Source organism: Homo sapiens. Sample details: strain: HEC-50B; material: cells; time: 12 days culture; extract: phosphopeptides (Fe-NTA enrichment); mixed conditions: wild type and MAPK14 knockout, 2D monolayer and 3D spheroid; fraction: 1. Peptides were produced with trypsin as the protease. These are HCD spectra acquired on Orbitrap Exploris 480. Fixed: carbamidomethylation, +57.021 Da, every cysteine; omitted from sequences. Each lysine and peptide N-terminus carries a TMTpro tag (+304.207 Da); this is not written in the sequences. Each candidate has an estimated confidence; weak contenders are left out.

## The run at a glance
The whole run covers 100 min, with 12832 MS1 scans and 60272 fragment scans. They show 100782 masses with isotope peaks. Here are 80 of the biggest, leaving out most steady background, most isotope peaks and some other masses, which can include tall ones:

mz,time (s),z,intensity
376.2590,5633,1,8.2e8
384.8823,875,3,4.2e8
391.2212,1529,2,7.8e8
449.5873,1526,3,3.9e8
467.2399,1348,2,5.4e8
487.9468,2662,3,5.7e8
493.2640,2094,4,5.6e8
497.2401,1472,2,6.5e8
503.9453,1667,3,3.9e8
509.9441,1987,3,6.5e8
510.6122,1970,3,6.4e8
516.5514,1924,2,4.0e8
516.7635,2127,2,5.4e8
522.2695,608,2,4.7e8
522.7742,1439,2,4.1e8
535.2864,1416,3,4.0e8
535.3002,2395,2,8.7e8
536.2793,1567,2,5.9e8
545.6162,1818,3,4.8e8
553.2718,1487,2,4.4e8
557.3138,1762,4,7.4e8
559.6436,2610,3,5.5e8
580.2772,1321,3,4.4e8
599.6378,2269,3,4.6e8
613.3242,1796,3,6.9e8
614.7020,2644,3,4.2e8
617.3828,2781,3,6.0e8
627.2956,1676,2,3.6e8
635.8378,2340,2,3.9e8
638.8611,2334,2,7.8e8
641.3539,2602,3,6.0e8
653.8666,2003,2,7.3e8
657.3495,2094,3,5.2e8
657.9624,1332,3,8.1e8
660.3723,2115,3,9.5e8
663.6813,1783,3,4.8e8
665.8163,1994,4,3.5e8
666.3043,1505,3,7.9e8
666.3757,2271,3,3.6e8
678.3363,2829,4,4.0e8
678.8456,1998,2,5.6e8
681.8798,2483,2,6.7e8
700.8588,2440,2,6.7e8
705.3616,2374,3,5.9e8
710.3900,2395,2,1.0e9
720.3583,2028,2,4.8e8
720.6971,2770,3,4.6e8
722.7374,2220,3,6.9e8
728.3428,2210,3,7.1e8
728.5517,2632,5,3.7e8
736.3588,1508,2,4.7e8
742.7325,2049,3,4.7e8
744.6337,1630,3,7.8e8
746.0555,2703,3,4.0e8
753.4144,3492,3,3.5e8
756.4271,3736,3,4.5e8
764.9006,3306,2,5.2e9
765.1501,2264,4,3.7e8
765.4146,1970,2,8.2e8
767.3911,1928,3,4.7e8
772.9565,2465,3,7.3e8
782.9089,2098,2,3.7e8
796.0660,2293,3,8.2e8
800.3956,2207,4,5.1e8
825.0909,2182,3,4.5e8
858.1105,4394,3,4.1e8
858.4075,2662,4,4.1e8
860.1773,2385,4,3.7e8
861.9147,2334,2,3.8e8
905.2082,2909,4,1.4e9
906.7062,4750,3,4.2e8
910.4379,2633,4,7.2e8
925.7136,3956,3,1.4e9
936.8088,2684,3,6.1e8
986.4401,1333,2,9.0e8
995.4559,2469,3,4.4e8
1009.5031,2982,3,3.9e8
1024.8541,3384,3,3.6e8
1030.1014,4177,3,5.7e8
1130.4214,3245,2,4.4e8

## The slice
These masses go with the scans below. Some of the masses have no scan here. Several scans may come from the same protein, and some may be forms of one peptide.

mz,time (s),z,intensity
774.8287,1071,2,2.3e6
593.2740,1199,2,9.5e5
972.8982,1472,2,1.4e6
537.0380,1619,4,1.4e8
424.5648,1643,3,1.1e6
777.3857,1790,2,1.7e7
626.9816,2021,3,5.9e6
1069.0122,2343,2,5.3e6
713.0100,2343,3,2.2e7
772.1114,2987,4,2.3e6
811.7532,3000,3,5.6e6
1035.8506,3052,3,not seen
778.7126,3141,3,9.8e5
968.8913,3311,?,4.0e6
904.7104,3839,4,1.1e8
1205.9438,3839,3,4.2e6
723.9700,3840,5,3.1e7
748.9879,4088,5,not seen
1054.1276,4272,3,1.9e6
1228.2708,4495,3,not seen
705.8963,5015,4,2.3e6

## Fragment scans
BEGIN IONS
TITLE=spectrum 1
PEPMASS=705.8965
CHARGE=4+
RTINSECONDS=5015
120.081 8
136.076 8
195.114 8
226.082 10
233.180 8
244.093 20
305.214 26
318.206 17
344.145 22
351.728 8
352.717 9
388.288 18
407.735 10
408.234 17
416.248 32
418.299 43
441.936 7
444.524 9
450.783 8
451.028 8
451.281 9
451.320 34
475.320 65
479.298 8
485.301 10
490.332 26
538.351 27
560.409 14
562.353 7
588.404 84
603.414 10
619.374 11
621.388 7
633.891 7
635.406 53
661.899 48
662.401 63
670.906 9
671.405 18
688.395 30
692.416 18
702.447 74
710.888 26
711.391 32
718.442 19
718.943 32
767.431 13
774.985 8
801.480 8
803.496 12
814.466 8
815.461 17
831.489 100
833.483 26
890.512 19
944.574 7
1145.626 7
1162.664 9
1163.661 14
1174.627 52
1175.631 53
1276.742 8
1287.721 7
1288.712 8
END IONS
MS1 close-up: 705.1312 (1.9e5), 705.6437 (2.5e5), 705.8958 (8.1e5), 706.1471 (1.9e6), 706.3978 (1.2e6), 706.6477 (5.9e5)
Suggested sequence: LGLNELDDLLGKES[Phospho]PSK
Est. probability: 99%
Alternatives: none close
Fragment ions: 831.489 = b5; 588.404 = b3; 702.447 = b4; 475.320 = b2; 662.401 = y7-H3PO4++ M+1; 635.406 = y3; 1175.631 = b8 M+1; 1174.627 = b8; 661.899 = y7-H3PO4++; 418.299 = b1; 451.320 = y1; 718.943 = y8-H3PO4++ M+1; 711.391 = y7++ M+1; 538.351 = y2; 490.332 = internal GK; 305.214 = cleaved tag; 710.888 = y7++; 344.145 = internal LDD; 244.093 = internal NE; 718.442 = y8-H3PO4++; 318.206 = y3++; 815.461 = y9-NH3++; 560.409 = a3; 767.431 = y8++; 803.496 = a5; 619.374 = internal GKE; 603.414 = internal LGK; 226.082 = internal NE-H2O; 352.717 = y4-H3PO4++; 814.466 = b5-NH3; 774.985 = y9-H3PO4++; 1287.721 = b9; 562.353 = internal KE; 944.574 = b6

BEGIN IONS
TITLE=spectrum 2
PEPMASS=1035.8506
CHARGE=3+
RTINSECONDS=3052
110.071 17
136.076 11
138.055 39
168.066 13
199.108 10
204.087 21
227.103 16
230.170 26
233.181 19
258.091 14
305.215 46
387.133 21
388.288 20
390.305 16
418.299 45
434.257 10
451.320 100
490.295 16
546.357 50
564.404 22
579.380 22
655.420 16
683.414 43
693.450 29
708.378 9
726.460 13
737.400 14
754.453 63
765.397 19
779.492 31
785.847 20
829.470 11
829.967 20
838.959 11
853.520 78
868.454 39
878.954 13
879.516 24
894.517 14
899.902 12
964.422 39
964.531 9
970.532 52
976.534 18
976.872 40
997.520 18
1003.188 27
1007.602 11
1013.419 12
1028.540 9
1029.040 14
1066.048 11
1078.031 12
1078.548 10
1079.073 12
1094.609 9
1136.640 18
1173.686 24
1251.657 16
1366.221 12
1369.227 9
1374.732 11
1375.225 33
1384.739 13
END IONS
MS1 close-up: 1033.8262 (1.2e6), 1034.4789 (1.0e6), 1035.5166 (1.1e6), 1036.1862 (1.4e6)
Suggested sequence: LQHAVPADDGTTRS[Phospho]PS[Phospho]IDSIQK at M+1
Est. probability: 95%
Alternatives: none close
Fragment ions: 451.320 = y1; 853.520 = b5; 754.453 = b4; 546.357 = b2; 305.215 = cleaved tag; 418.299 = b1; 683.414 = b3; 868.454 = b14-H3PO4++; 779.492 = y4; 1173.686 = y8-H3PO4; 579.380 = y2; 1136.640 = b8; 110.071 = immonium H; 1251.657 = b9; 390.305 = a1; 655.420 = a3; 894.517 = y5; 726.460 = a4; 1007.602 = y6

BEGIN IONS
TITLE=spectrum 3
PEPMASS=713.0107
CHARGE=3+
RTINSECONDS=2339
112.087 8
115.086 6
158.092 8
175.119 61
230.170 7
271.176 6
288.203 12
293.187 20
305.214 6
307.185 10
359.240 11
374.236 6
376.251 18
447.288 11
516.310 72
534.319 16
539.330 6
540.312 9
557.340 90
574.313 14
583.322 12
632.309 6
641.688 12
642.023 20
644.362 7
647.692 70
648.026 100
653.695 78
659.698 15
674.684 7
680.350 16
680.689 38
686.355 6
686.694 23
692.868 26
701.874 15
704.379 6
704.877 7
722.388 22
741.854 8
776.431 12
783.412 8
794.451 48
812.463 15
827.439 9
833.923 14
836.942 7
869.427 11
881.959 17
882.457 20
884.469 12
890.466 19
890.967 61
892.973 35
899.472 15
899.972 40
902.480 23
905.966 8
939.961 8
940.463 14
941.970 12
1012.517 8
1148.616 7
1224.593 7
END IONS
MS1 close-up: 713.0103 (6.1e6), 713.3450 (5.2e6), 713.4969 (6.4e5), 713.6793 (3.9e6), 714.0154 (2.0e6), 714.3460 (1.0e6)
Suggested sequence: AAS[Phospho]PYSQRPAS[Phospho]PTAIR
Est. probability: 90%
Alternatives: AAS[Phospho]PYS[Phospho]QRPASPTAIR (5%)
The peaks do not settle the modification site.
Fragment ions, assuming the first: 557.340 = y5; 516.310 = b3-H3PO4; 175.119 = y1; 794.451 = y8-H3PO4; 680.689 = prec-H3PO4+++ M+1; 376.251 = b1; 680.350 = prec-H3PO4+++; 574.313 = b8-H3PO4++; 583.322 = y11-H3PO4++; 288.203 = y2; 776.431 = b5-H3PO4; 359.240 = y3; 447.288 = b2; 540.312 = y5-NH3; 158.092 = y1-NH3; 741.854 = b11-H3PO4++; 112.087 = immonium R-NH3; 539.330 = y5-H2O; 305.214 = cleaved tag; 271.176 = y2-NH3; 632.309 = y11++

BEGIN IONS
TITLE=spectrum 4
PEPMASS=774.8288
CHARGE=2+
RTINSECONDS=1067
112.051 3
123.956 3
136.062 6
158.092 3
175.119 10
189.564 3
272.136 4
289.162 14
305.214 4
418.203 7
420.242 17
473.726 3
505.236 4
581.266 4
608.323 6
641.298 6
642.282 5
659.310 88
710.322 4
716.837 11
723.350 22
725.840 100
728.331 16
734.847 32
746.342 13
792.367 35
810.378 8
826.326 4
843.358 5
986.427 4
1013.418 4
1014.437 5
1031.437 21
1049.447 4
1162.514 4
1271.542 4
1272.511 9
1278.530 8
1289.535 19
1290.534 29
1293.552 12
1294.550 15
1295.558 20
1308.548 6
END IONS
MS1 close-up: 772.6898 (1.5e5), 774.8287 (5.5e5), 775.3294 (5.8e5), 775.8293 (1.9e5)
Suggested sequence: DSTDS[Phospho]PGSENR
Est. probability: 99%
Alternatives: none close
Fragment ions: 725.840 = prec-H3PO4++; 659.310 = y6; 792.367 = b5-H3PO4; 723.350 = b4; 1031.437 = y10-H3PO4; 420.242 = b1; 728.331 = y7-H3PO4; 289.162 = y2; 175.119 = y1; 418.203 = y3; 608.323 = b3; 641.298 = y6-H2O; 843.358 = y8-H3PO4; 642.282 = y6-NH3; 305.214 = cleaved tag; 1162.514 = b9-H3PO4; 505.236 = y4; 272.136 = y2-NH3; 158.092 = y1-NH3

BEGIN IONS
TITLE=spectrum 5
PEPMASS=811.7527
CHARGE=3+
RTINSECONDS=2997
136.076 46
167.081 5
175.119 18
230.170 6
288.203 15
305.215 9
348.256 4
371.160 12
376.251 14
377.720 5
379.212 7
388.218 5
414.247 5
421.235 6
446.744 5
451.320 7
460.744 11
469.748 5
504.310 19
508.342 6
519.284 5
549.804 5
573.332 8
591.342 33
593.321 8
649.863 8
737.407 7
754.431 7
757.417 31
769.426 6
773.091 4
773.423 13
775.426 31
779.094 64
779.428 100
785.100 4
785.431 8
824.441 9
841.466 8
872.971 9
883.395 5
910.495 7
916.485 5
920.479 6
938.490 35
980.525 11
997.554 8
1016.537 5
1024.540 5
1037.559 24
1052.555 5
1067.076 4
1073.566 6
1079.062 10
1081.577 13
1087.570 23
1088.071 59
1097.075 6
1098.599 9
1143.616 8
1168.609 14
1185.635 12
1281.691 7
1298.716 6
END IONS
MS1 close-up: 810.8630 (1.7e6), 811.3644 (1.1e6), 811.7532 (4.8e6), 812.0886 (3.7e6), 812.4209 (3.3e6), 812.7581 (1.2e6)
Suggested sequence: AQSPSYVISTGVSPSRGS[Phospho]LR
Est. probability: 85%
Alternatives: AQSPSYVISTGVSPS[Phospho]RGSLR (10%)
The peaks do not settle the modification site.
Fragment ions, assuming the first: 779.428 = prec-H3PO4+++ M+1; 779.094 = prec-H3PO4+++; 136.076 = immonium Y; 938.490 = b6; 591.342 = b3; 757.417 = b5-H2O; 775.426 = b5; 1037.559 = b7; 504.310 = b2; 175.119 = y1; 288.203 = y2; 376.251 = b1; 1185.635 = y12-H3PO4; 980.525 = y19-H3PO4++; 824.441 = y16-H3PO4++; 872.971 = y17-H3PO4++; 1098.599 = y11-H3PO4; 305.215 = cleaved tag; 841.466 = y8-H3PO4; 593.321 = y12-H3PO4++; 573.332 = b3-H2O; 649.863 = y13-H3PO4++; 997.554 = y10-H3PO4; 910.495 = a6; 754.431 = y7-H3PO4; 920.479 = b6-H2O; 1298.716 = y13-H3PO4; 421.235 = y8-H3PO4++; 916.485 = y18-H3PO4++; 549.804 = y11-H3PO4++; 414.247 = y4-H3PO4; 377.720 = y7-H3PO4++; 1024.540 = b18-H3PO4++; 348.256 = a1

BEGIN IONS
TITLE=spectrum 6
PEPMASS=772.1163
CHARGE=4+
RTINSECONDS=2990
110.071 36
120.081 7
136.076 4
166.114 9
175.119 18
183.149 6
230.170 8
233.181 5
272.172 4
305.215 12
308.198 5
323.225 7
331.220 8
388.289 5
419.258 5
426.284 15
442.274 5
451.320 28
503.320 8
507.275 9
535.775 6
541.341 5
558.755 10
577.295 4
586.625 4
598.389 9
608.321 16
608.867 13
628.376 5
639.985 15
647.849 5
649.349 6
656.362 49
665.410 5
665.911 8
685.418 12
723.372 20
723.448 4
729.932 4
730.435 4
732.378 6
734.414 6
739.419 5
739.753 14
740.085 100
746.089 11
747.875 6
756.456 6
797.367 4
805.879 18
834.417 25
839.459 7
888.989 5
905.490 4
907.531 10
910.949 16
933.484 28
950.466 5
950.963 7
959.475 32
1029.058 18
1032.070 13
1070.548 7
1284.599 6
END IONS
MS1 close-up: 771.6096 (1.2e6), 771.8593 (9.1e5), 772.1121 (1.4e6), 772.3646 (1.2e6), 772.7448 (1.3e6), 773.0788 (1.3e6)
Suggested sequence: SDTPEVHPPLPISQS[Phospho]PENESNDRR
Est. probability: 65%
Alternatives: SDTPEVHPPLPIS[Phospho]QSPENESNDRR (20%)
The peaks do not settle the modification site.
Fragment ions, assuming the first: 110.071 = immonium H; 959.475 = y17-H3PO4++; 933.484 = b6; 834.417 = b5; 805.879 = y14-H3PO4++; 175.119 = y1; 608.321 = b3; 910.949 = y16-H3PO4++; 305.215 = cleaved tag; 558.755 = y9++; 166.114 = y2++; 507.275 = b2; 331.220 = y2; 1070.548 = b7; 535.775 = b7++; 308.198 = internal PPL; 905.490 = a6

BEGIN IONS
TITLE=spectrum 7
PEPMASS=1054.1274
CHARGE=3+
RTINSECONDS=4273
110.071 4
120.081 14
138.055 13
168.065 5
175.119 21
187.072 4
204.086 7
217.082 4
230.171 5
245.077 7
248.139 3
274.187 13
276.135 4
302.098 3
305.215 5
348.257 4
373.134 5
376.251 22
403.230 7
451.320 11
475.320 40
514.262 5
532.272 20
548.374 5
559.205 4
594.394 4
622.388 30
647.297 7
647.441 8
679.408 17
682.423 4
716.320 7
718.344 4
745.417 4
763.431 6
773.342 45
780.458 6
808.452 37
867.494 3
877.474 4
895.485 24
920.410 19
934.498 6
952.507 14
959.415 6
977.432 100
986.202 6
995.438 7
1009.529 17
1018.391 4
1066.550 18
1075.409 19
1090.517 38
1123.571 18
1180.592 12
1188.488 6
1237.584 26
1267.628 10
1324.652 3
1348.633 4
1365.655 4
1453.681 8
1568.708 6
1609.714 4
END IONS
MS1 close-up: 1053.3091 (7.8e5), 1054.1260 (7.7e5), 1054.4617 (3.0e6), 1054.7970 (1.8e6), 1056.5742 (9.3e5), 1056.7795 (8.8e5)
Suggested sequence: AVFGESGGGGGSGEDEQFLGFGS[Phospho]DEEVR
Est. probability: 99%
Alternatives: none close
Fragment ions: 977.432 = y9-H3PO4; 773.342 = y7-H3PO4; 475.320 = b2; 1090.517 = y10-H3PO4; 808.452 = b5; 622.388 = b3; 1237.584 = y11-H3PO4; 895.485 = b6; 376.251 = b1; 175.119 = y1; 532.272 = y4; 920.410 = y8-H3PO4; 1075.409 = y9; 1123.571 = b10; 1066.550 = b9; 1009.529 = b8; 679.408 = b4; 952.507 = b7; 120.081 = immonium F; 274.187 = y2; 1180.592 = b11; 1267.628 = b12; 1453.681 = b14; 647.297 = y5; 245.077 = internal ED; 716.320 = y6-H3PO4; 403.230 = y3; 1568.708 = b15; 780.458 = a5; 934.498 = b7-H2O; 1188.488 = y10; 373.134 = internal DEQ; 305.215 = cleaved tag; 514.262 = y4-H2O; 1609.714 = y14-H3PO4; 1365.655 = y12-H3PO4; 1018.391 = y8; 594.394 = a3; 217.082 = internal ES; 877.474 = b6-H2O; 276.135 = internal QF; 187.072 = internal GE; 348.257 = a1; 248.139 = internal QF-CO; 867.494 = a6; 302.098 = internal GED; 1324.652 = b13

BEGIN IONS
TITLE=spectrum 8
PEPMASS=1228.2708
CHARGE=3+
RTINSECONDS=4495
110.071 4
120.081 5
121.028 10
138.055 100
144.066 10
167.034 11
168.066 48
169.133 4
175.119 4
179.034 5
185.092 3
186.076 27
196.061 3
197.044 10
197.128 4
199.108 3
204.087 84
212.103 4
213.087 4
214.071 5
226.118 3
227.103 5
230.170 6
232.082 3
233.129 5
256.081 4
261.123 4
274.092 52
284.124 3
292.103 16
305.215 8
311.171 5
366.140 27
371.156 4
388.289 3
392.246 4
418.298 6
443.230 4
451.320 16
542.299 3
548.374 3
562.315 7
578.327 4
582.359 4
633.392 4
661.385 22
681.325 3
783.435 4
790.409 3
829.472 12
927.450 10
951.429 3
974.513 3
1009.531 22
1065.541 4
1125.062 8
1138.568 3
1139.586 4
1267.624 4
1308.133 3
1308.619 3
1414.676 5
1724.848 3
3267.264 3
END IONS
Suggested sequence: STS[Phospho]VPAPYISVTPDASPNVFEEPESNMK at M+1
Est. probability: 70%
Alternatives: ST[Phospho]SVPAPYISVTPDASPNVFEEPESNMK at M+1 (20%)
The peaks do not settle the modification site.
Fragment ions, assuming the first: 661.385 = b4-H3PO4; 1009.531 = y6; 451.320 = y1; 829.472 = b6-H3PO4; 927.450 = b6; 305.215 = cleaved tag; 562.315 = b3-H3PO4; 120.081 = immonium F; 1414.676 = y9; 783.435 = y4; 1267.624 = y8; 392.246 = b1; 582.359 = y2; 1724.848 = y12; 1138.568 = y7

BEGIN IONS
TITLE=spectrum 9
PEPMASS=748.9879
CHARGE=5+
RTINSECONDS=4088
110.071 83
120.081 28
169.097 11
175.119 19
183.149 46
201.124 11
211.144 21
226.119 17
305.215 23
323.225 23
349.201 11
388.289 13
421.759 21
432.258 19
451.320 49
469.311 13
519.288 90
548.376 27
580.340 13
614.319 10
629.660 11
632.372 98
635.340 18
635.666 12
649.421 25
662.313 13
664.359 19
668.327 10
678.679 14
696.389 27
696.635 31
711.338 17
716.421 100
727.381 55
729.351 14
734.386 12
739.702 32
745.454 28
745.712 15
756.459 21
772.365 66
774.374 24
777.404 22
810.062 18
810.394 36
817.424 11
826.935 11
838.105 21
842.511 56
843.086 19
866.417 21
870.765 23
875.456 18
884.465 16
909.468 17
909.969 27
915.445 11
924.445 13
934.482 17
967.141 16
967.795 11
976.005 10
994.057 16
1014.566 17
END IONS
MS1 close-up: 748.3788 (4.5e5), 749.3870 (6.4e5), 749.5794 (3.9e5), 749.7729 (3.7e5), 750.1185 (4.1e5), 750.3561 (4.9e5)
Suggested sequence: SPGCRPLPSAGS[Phospho]PTPTTHEIVTVGDPLLSSGLR
Est. probability: 65%
Alternatives: S[Phospho]PGCRPLPSAGSPTPTTHEIVTVGDPLLSSGLR (25%)
The peaks do not settle the modification site.
Fragment ions, assuming the first: 632.372 = y6; 519.288 = y5; 110.071 = immonium H; 772.365 = b19+++; 842.511 = y8; 727.381 = b12-H3PO4++; 183.149 = internal PL-CO; 810.394 = b20+++ M+1; 745.454 = y7; 305.215 = cleaved tag; 421.759 = y8++; 866.417 = b14-H2O++; 211.144 = internal PL; 432.258 = y4; 843.086 = b21+++; 175.119 = y1; 664.359 = b10++; 810.062 = b20+++; 1014.566 = y10; 967.141 = b25+++; 729.351 = b18+++; 915.445 = b15-NH3++; 201.124 = internal VT; 976.005 = b17-H3PO4++

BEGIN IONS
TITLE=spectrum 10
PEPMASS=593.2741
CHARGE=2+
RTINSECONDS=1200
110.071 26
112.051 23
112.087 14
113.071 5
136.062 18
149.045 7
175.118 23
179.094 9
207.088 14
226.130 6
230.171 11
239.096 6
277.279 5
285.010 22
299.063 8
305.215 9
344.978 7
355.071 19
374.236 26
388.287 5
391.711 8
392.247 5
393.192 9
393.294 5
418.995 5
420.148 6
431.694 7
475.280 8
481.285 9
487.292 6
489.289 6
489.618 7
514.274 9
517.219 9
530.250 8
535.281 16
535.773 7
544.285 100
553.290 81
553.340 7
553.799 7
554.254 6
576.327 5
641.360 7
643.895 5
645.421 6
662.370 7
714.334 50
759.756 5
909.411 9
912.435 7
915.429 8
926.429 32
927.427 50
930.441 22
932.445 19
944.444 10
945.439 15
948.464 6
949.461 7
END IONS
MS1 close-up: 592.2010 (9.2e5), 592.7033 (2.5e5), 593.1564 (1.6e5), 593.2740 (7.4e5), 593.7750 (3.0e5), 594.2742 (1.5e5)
Suggested sequence: S[Phospho]PSHSMR
Est. probability: 98%
Alternatives: none close
Fragment ions: 544.285 = prec-H3PO4++; 714.334 = y6; 110.071 = immonium H; 175.118 = y1; 112.087 = immonium R-NH3; 393.192 = y3; 305.215 = cleaved tag; 391.711 = b5-H3PO4++; 530.250 = y4; 431.694 = b5-H2O++

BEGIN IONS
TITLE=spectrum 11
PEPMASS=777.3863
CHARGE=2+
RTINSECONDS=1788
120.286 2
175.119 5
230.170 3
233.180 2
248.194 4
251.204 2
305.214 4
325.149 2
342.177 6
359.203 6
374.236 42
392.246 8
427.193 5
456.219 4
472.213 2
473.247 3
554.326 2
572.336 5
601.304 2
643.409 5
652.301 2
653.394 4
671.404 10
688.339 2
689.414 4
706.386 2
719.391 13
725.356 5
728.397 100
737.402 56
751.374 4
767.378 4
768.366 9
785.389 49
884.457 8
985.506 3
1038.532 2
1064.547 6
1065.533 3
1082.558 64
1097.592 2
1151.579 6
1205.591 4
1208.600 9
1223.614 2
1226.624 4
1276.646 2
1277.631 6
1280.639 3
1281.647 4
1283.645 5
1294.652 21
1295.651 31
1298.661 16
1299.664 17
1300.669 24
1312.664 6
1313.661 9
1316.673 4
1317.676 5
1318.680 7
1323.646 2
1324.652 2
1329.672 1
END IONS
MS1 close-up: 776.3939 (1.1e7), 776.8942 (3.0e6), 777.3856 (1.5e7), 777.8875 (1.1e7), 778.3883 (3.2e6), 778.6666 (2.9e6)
Suggested sequence: S[Phospho]PTVPSQNPSR
Est. probability: 99%
Alternatives: none close
Fragment ions: 728.397 = prec-H3PO4++; 1082.558 = y10; 785.389 = y7; 671.404 = b4-H3PO4; 884.457 = y8; 342.177 = y3-NH3; 1064.547 = y10-H2O; 359.203 = y3; 427.193 = internal PSQN; 175.119 = y1; 572.336 = b3-H3PO4; 305.214 = cleaved tag; 456.219 = y4-NH3; 751.374 = b4-H2O; 767.378 = y7-H2O; 985.506 = y9; 473.247 = y4; 1065.533 = y10-NH3; 1097.592 = b8-H3PO4; 652.301 = b3-H2O; 688.339 = y6; 472.213 = b1; 601.304 = y5

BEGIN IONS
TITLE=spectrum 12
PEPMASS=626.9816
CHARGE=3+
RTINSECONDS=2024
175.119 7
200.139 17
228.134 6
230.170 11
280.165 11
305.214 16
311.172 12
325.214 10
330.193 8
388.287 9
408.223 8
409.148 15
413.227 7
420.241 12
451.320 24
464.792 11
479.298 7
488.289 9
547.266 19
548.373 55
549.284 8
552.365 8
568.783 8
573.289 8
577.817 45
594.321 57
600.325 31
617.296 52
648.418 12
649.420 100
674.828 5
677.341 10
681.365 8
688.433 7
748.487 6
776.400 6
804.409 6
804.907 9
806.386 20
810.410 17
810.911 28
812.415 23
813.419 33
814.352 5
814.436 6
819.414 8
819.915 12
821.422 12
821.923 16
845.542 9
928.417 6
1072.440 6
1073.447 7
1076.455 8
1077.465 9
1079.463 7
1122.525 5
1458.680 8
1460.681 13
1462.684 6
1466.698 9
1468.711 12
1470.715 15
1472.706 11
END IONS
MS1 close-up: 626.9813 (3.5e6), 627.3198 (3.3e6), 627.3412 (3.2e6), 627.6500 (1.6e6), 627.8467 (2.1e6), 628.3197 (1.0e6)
Suggested sequence: DEQEMRAS[Phospho]PK
Est. probability: 99%
Alternatives: none close
Fragment ions: 594.321 = prec-H3PO4+++; 548.373 = y2; 617.296 = b8-H3PO4++; 451.320 = y1; 806.386 = b4; 547.266 = b6++; 305.214 = cleaved tag; 420.241 = b1; 677.341 = b3; 488.289 = y6-H3PO4++; 681.365 = y9-H3PO4++; 549.284 = b2; 688.433 = y4-H3PO4

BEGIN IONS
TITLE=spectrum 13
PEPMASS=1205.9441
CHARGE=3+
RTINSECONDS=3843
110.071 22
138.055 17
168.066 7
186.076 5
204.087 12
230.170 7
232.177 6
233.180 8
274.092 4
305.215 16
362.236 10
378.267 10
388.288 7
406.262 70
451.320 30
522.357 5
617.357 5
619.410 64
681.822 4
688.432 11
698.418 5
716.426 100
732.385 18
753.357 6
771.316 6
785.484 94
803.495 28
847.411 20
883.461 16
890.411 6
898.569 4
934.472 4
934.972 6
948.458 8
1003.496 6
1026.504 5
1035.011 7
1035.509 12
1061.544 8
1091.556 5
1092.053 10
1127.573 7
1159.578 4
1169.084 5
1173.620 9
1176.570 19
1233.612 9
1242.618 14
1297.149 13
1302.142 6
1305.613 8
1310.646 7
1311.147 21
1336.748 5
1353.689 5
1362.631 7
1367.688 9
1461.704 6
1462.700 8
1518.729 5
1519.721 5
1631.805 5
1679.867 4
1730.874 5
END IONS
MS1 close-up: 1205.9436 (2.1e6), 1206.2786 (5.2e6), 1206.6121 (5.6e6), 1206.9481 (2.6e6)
Suggested sequence: TPNDDTLDEGVGLVHSNIATEHIPS[Phospho]PAK
Est. probability: 99%
Alternatives: none close
Fragment ions: 785.484 = y5-H3PO4; 406.262 = b1; 619.410 = y3; 451.320 = y1; 110.071 = immonium H; 847.411 = b5; 1176.570 = b8; 732.385 = b4; 883.461 = y5; 305.215 = cleaved tag; 1035.509 = b17++ M+1; 688.432 = y4-H3PO4; 1092.053 = b18++ M+1; 378.267 = a1; 1233.612 = b21-NH3++; 1061.544 = b7; 948.458 = b6; 1305.613 = b9; 1462.700 = b11 M+1; 1035.011 = b17++; 1362.631 = b10; 1310.646 = b22++; 1461.704 = b11; 1302.142 = b22-NH3++; 934.972 = y14-NH3++; 522.357 = y2; 1730.874 = b14; 617.357 = b3; 1336.748 = y10-H3PO4; 1631.805 = b13; 1519.721 = b12 M+1; 1026.504 = b17-NH3++; 1091.556 = b18++; 1518.729 = b12; 1169.084 = b20-NH3++; 898.569 = y6-H3PO4; 934.472 = b15++

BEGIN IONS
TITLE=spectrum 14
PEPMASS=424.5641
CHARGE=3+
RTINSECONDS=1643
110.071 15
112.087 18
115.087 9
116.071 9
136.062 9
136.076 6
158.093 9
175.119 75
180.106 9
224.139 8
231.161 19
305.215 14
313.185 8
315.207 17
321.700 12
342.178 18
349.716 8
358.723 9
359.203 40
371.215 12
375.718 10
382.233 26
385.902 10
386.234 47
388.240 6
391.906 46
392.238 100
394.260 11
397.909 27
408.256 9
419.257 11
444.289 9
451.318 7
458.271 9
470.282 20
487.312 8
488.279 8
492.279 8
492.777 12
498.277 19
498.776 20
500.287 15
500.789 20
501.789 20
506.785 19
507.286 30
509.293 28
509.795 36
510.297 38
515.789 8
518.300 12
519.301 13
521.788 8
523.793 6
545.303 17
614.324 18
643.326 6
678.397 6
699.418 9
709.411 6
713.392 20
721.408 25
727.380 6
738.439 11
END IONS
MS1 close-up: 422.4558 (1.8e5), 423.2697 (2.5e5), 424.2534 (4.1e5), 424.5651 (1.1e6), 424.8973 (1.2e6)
Suggested sequence: RVS[Phospho]SVPSR
Est. probability: 99%
Alternatives: none close
Fragment ions: 175.119 = y1; 391.906 = prec-H3PO4+++; 359.203 = y3; 713.392 = y7-H3PO4; 231.161 = b1++; 614.324 = y6-H3PO4; 112.087 = immonium R-NH3; 342.178 = y3-NH3; 545.303 = y5; 315.207 = b3-H3PO4++; 305.215 = cleaved tag; 358.723 = b4-H3PO4++; 458.271 = y4; 180.106 = y3++; 158.093 = y1-NH3; 408.256 = b5-H3PO4++; 727.380 = b3

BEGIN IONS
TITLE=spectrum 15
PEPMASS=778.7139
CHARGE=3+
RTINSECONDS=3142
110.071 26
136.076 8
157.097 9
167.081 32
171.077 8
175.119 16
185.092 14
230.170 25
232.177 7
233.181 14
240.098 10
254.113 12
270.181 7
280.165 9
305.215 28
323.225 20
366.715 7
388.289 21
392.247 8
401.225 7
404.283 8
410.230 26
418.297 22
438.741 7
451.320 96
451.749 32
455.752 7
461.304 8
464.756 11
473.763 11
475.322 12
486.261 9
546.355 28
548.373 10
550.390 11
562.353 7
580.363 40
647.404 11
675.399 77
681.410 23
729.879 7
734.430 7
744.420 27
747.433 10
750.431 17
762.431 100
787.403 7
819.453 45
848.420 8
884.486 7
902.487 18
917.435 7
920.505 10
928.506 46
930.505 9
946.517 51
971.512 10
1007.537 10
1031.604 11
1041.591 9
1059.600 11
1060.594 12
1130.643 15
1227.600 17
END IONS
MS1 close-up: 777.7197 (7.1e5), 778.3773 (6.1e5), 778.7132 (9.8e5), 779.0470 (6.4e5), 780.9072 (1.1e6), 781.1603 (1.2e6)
Suggested sequence: LGAESPSIASTS[Phospho]S[Phospho]TEK at M+1
Est. probability: 85%
Alternatives: LGAESPSIAS[Phospho]TSS[Phospho]TEK at M+1 (5%)
The peaks do not settle the modification site.
Fragment ions, assuming the first: 762.431 = b5; 451.320 = y1; 675.399 = b4; 946.517 = b7; 928.506 = b7-H2O; 580.363 = y2; 167.081 = internal SP-H2O; 546.355 = b3; 305.215 = cleaved tag; 744.420 = b5-H2O; 681.410 = y3; 418.297 = b1; 750.431 = y4-H3PO4; 1130.643 = b9; 185.092 = internal SP; 475.322 = b2; 1031.604 = a8; 647.404 = a4; 1059.600 = b8; 1041.591 = b8-H2O; 157.097 = internal SP-CO; 562.353 = y2-H2O; 917.435 = y5-H3PO4

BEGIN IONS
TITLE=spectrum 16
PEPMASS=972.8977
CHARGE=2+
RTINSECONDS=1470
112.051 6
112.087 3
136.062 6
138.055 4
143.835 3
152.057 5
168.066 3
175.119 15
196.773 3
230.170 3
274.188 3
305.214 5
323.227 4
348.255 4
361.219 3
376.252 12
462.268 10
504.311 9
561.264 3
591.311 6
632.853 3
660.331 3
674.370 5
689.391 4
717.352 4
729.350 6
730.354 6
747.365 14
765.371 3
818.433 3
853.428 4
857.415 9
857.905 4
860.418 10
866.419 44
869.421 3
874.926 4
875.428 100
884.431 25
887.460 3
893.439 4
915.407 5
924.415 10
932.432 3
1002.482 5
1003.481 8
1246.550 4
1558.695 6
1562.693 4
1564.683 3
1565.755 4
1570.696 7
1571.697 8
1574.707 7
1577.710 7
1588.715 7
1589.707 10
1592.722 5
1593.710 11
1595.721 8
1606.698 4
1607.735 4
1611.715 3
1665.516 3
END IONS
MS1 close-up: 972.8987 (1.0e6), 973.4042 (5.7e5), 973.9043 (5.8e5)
Suggested sequence: AQGQES[Phospho]DSS[Phospho]ETSVR
Est. probability: 85%
Alternatives: AQGQES[Phospho]DS[Phospho]SETSVR (15%)
The peaks do not settle the modification site.
Fragment ions, assuming the first: 175.119 = y1; 747.365 = y7-H3PO4; 376.252 = b1; 462.268 = y4; 504.311 = b2; 591.311 = y5; 305.214 = cleaved tag; 1002.482 = b7-H3PO4; 348.255 = a1; 689.391 = b4; 361.219 = y3; 274.188 = y2; 818.433 = b5; 112.087 = immonium R-NH3; 887.460 = b6-H3PO4; 660.331 = y6-H3PO4

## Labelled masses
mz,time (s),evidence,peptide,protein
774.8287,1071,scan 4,DSTDS[Phospho]PGSENR,MYCBP2
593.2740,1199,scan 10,S[Phospho]PSHSMR,KMT2A
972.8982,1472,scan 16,AQGQES[Phospho]DSS[Phospho]ETSVR (site uncertain),KMT2A
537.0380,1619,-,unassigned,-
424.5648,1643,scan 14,RVS[Phospho]SVPSR,PKP4
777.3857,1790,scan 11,S[Phospho]PTVPSQNPSR,KMT2A
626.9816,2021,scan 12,DEQEMRAS[Phospho]PK,MYCBP2
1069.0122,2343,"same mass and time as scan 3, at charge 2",AAS[Phospho]PYSQRPAS[Phospho]PTAIR (site uncertain),PKP4
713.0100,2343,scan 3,AAS[Phospho]PYSQRPAS[Phospho]PTAIR (site uncertain),PKP4
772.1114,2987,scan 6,SDTPEVHPPLPISQS[Phospho]PENESNDRR (site uncertain),KMT2A
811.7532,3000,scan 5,AQSPSYVISTGVSPSRGS[Phospho]LR (site uncertain),PKP4
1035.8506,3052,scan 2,LQHAVPADDGTTRS[Phospho]PS[Phospho]IDSIQK at M+1,PKP4
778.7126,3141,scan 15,LGAESPSIASTS[Phospho]S[Phospho]TEK at M+1 (site uncertain),PKP4
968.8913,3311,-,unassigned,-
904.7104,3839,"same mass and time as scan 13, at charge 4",TPNDDTLDEGVGLVHSNIATEHIPS[Phospho]PAK,HMGCS1
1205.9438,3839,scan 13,TPNDDTLDEGVGLVHSNIATEHIPS[Phospho]PAK,HMGCS1
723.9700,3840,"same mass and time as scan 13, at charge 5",TPNDDTLDEGVGLVHSNIATEHIPS[Phospho]PAK,HMGCS1
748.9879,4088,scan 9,SPGCRPLPSAGS[Phospho]PTPTTHEIVTVGDPLLSSGLR (site uncertain),KMT2A
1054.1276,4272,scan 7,AVFGESGGGGGSGEDEQFLGFGS[Phospho]DEEVR,KMT2A
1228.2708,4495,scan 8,STS[Phospho]VPAPYISVTPDASPNVFEEPESNMK at M+1 (site uncertain),MYCBP2
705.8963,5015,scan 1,LGLNELDDLLGKES[Phospho]PSK,PKP4

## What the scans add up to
- Scans 1, 2, 3, 5, 14 and 15: 6 peptides of Plakophilin-4 (PKP4, Q99569). These scans cover residues 71-86, 211-238, 271-286, 497-518 and 763-779 of its 1192 residues.
- Scans 4, 8 and 12: 3 peptides of E3 ubiquitin-protein ligase MYCBP2 (MYCBP2, O75592). These scans cover residues 2907-2917, 2978-2987 and 3424-3451 of its 4678 residues.
- Scans 6, 7, 9, 10, 11 and 16: 6 peptides of Histone-lysine N-methyltransferase 2A (KMT2A, Q03164). These scans cover residues 131-158, 504-527, 750-756, 1051-1064, 2156-2188 and 2938-2948 of its 3969 residues.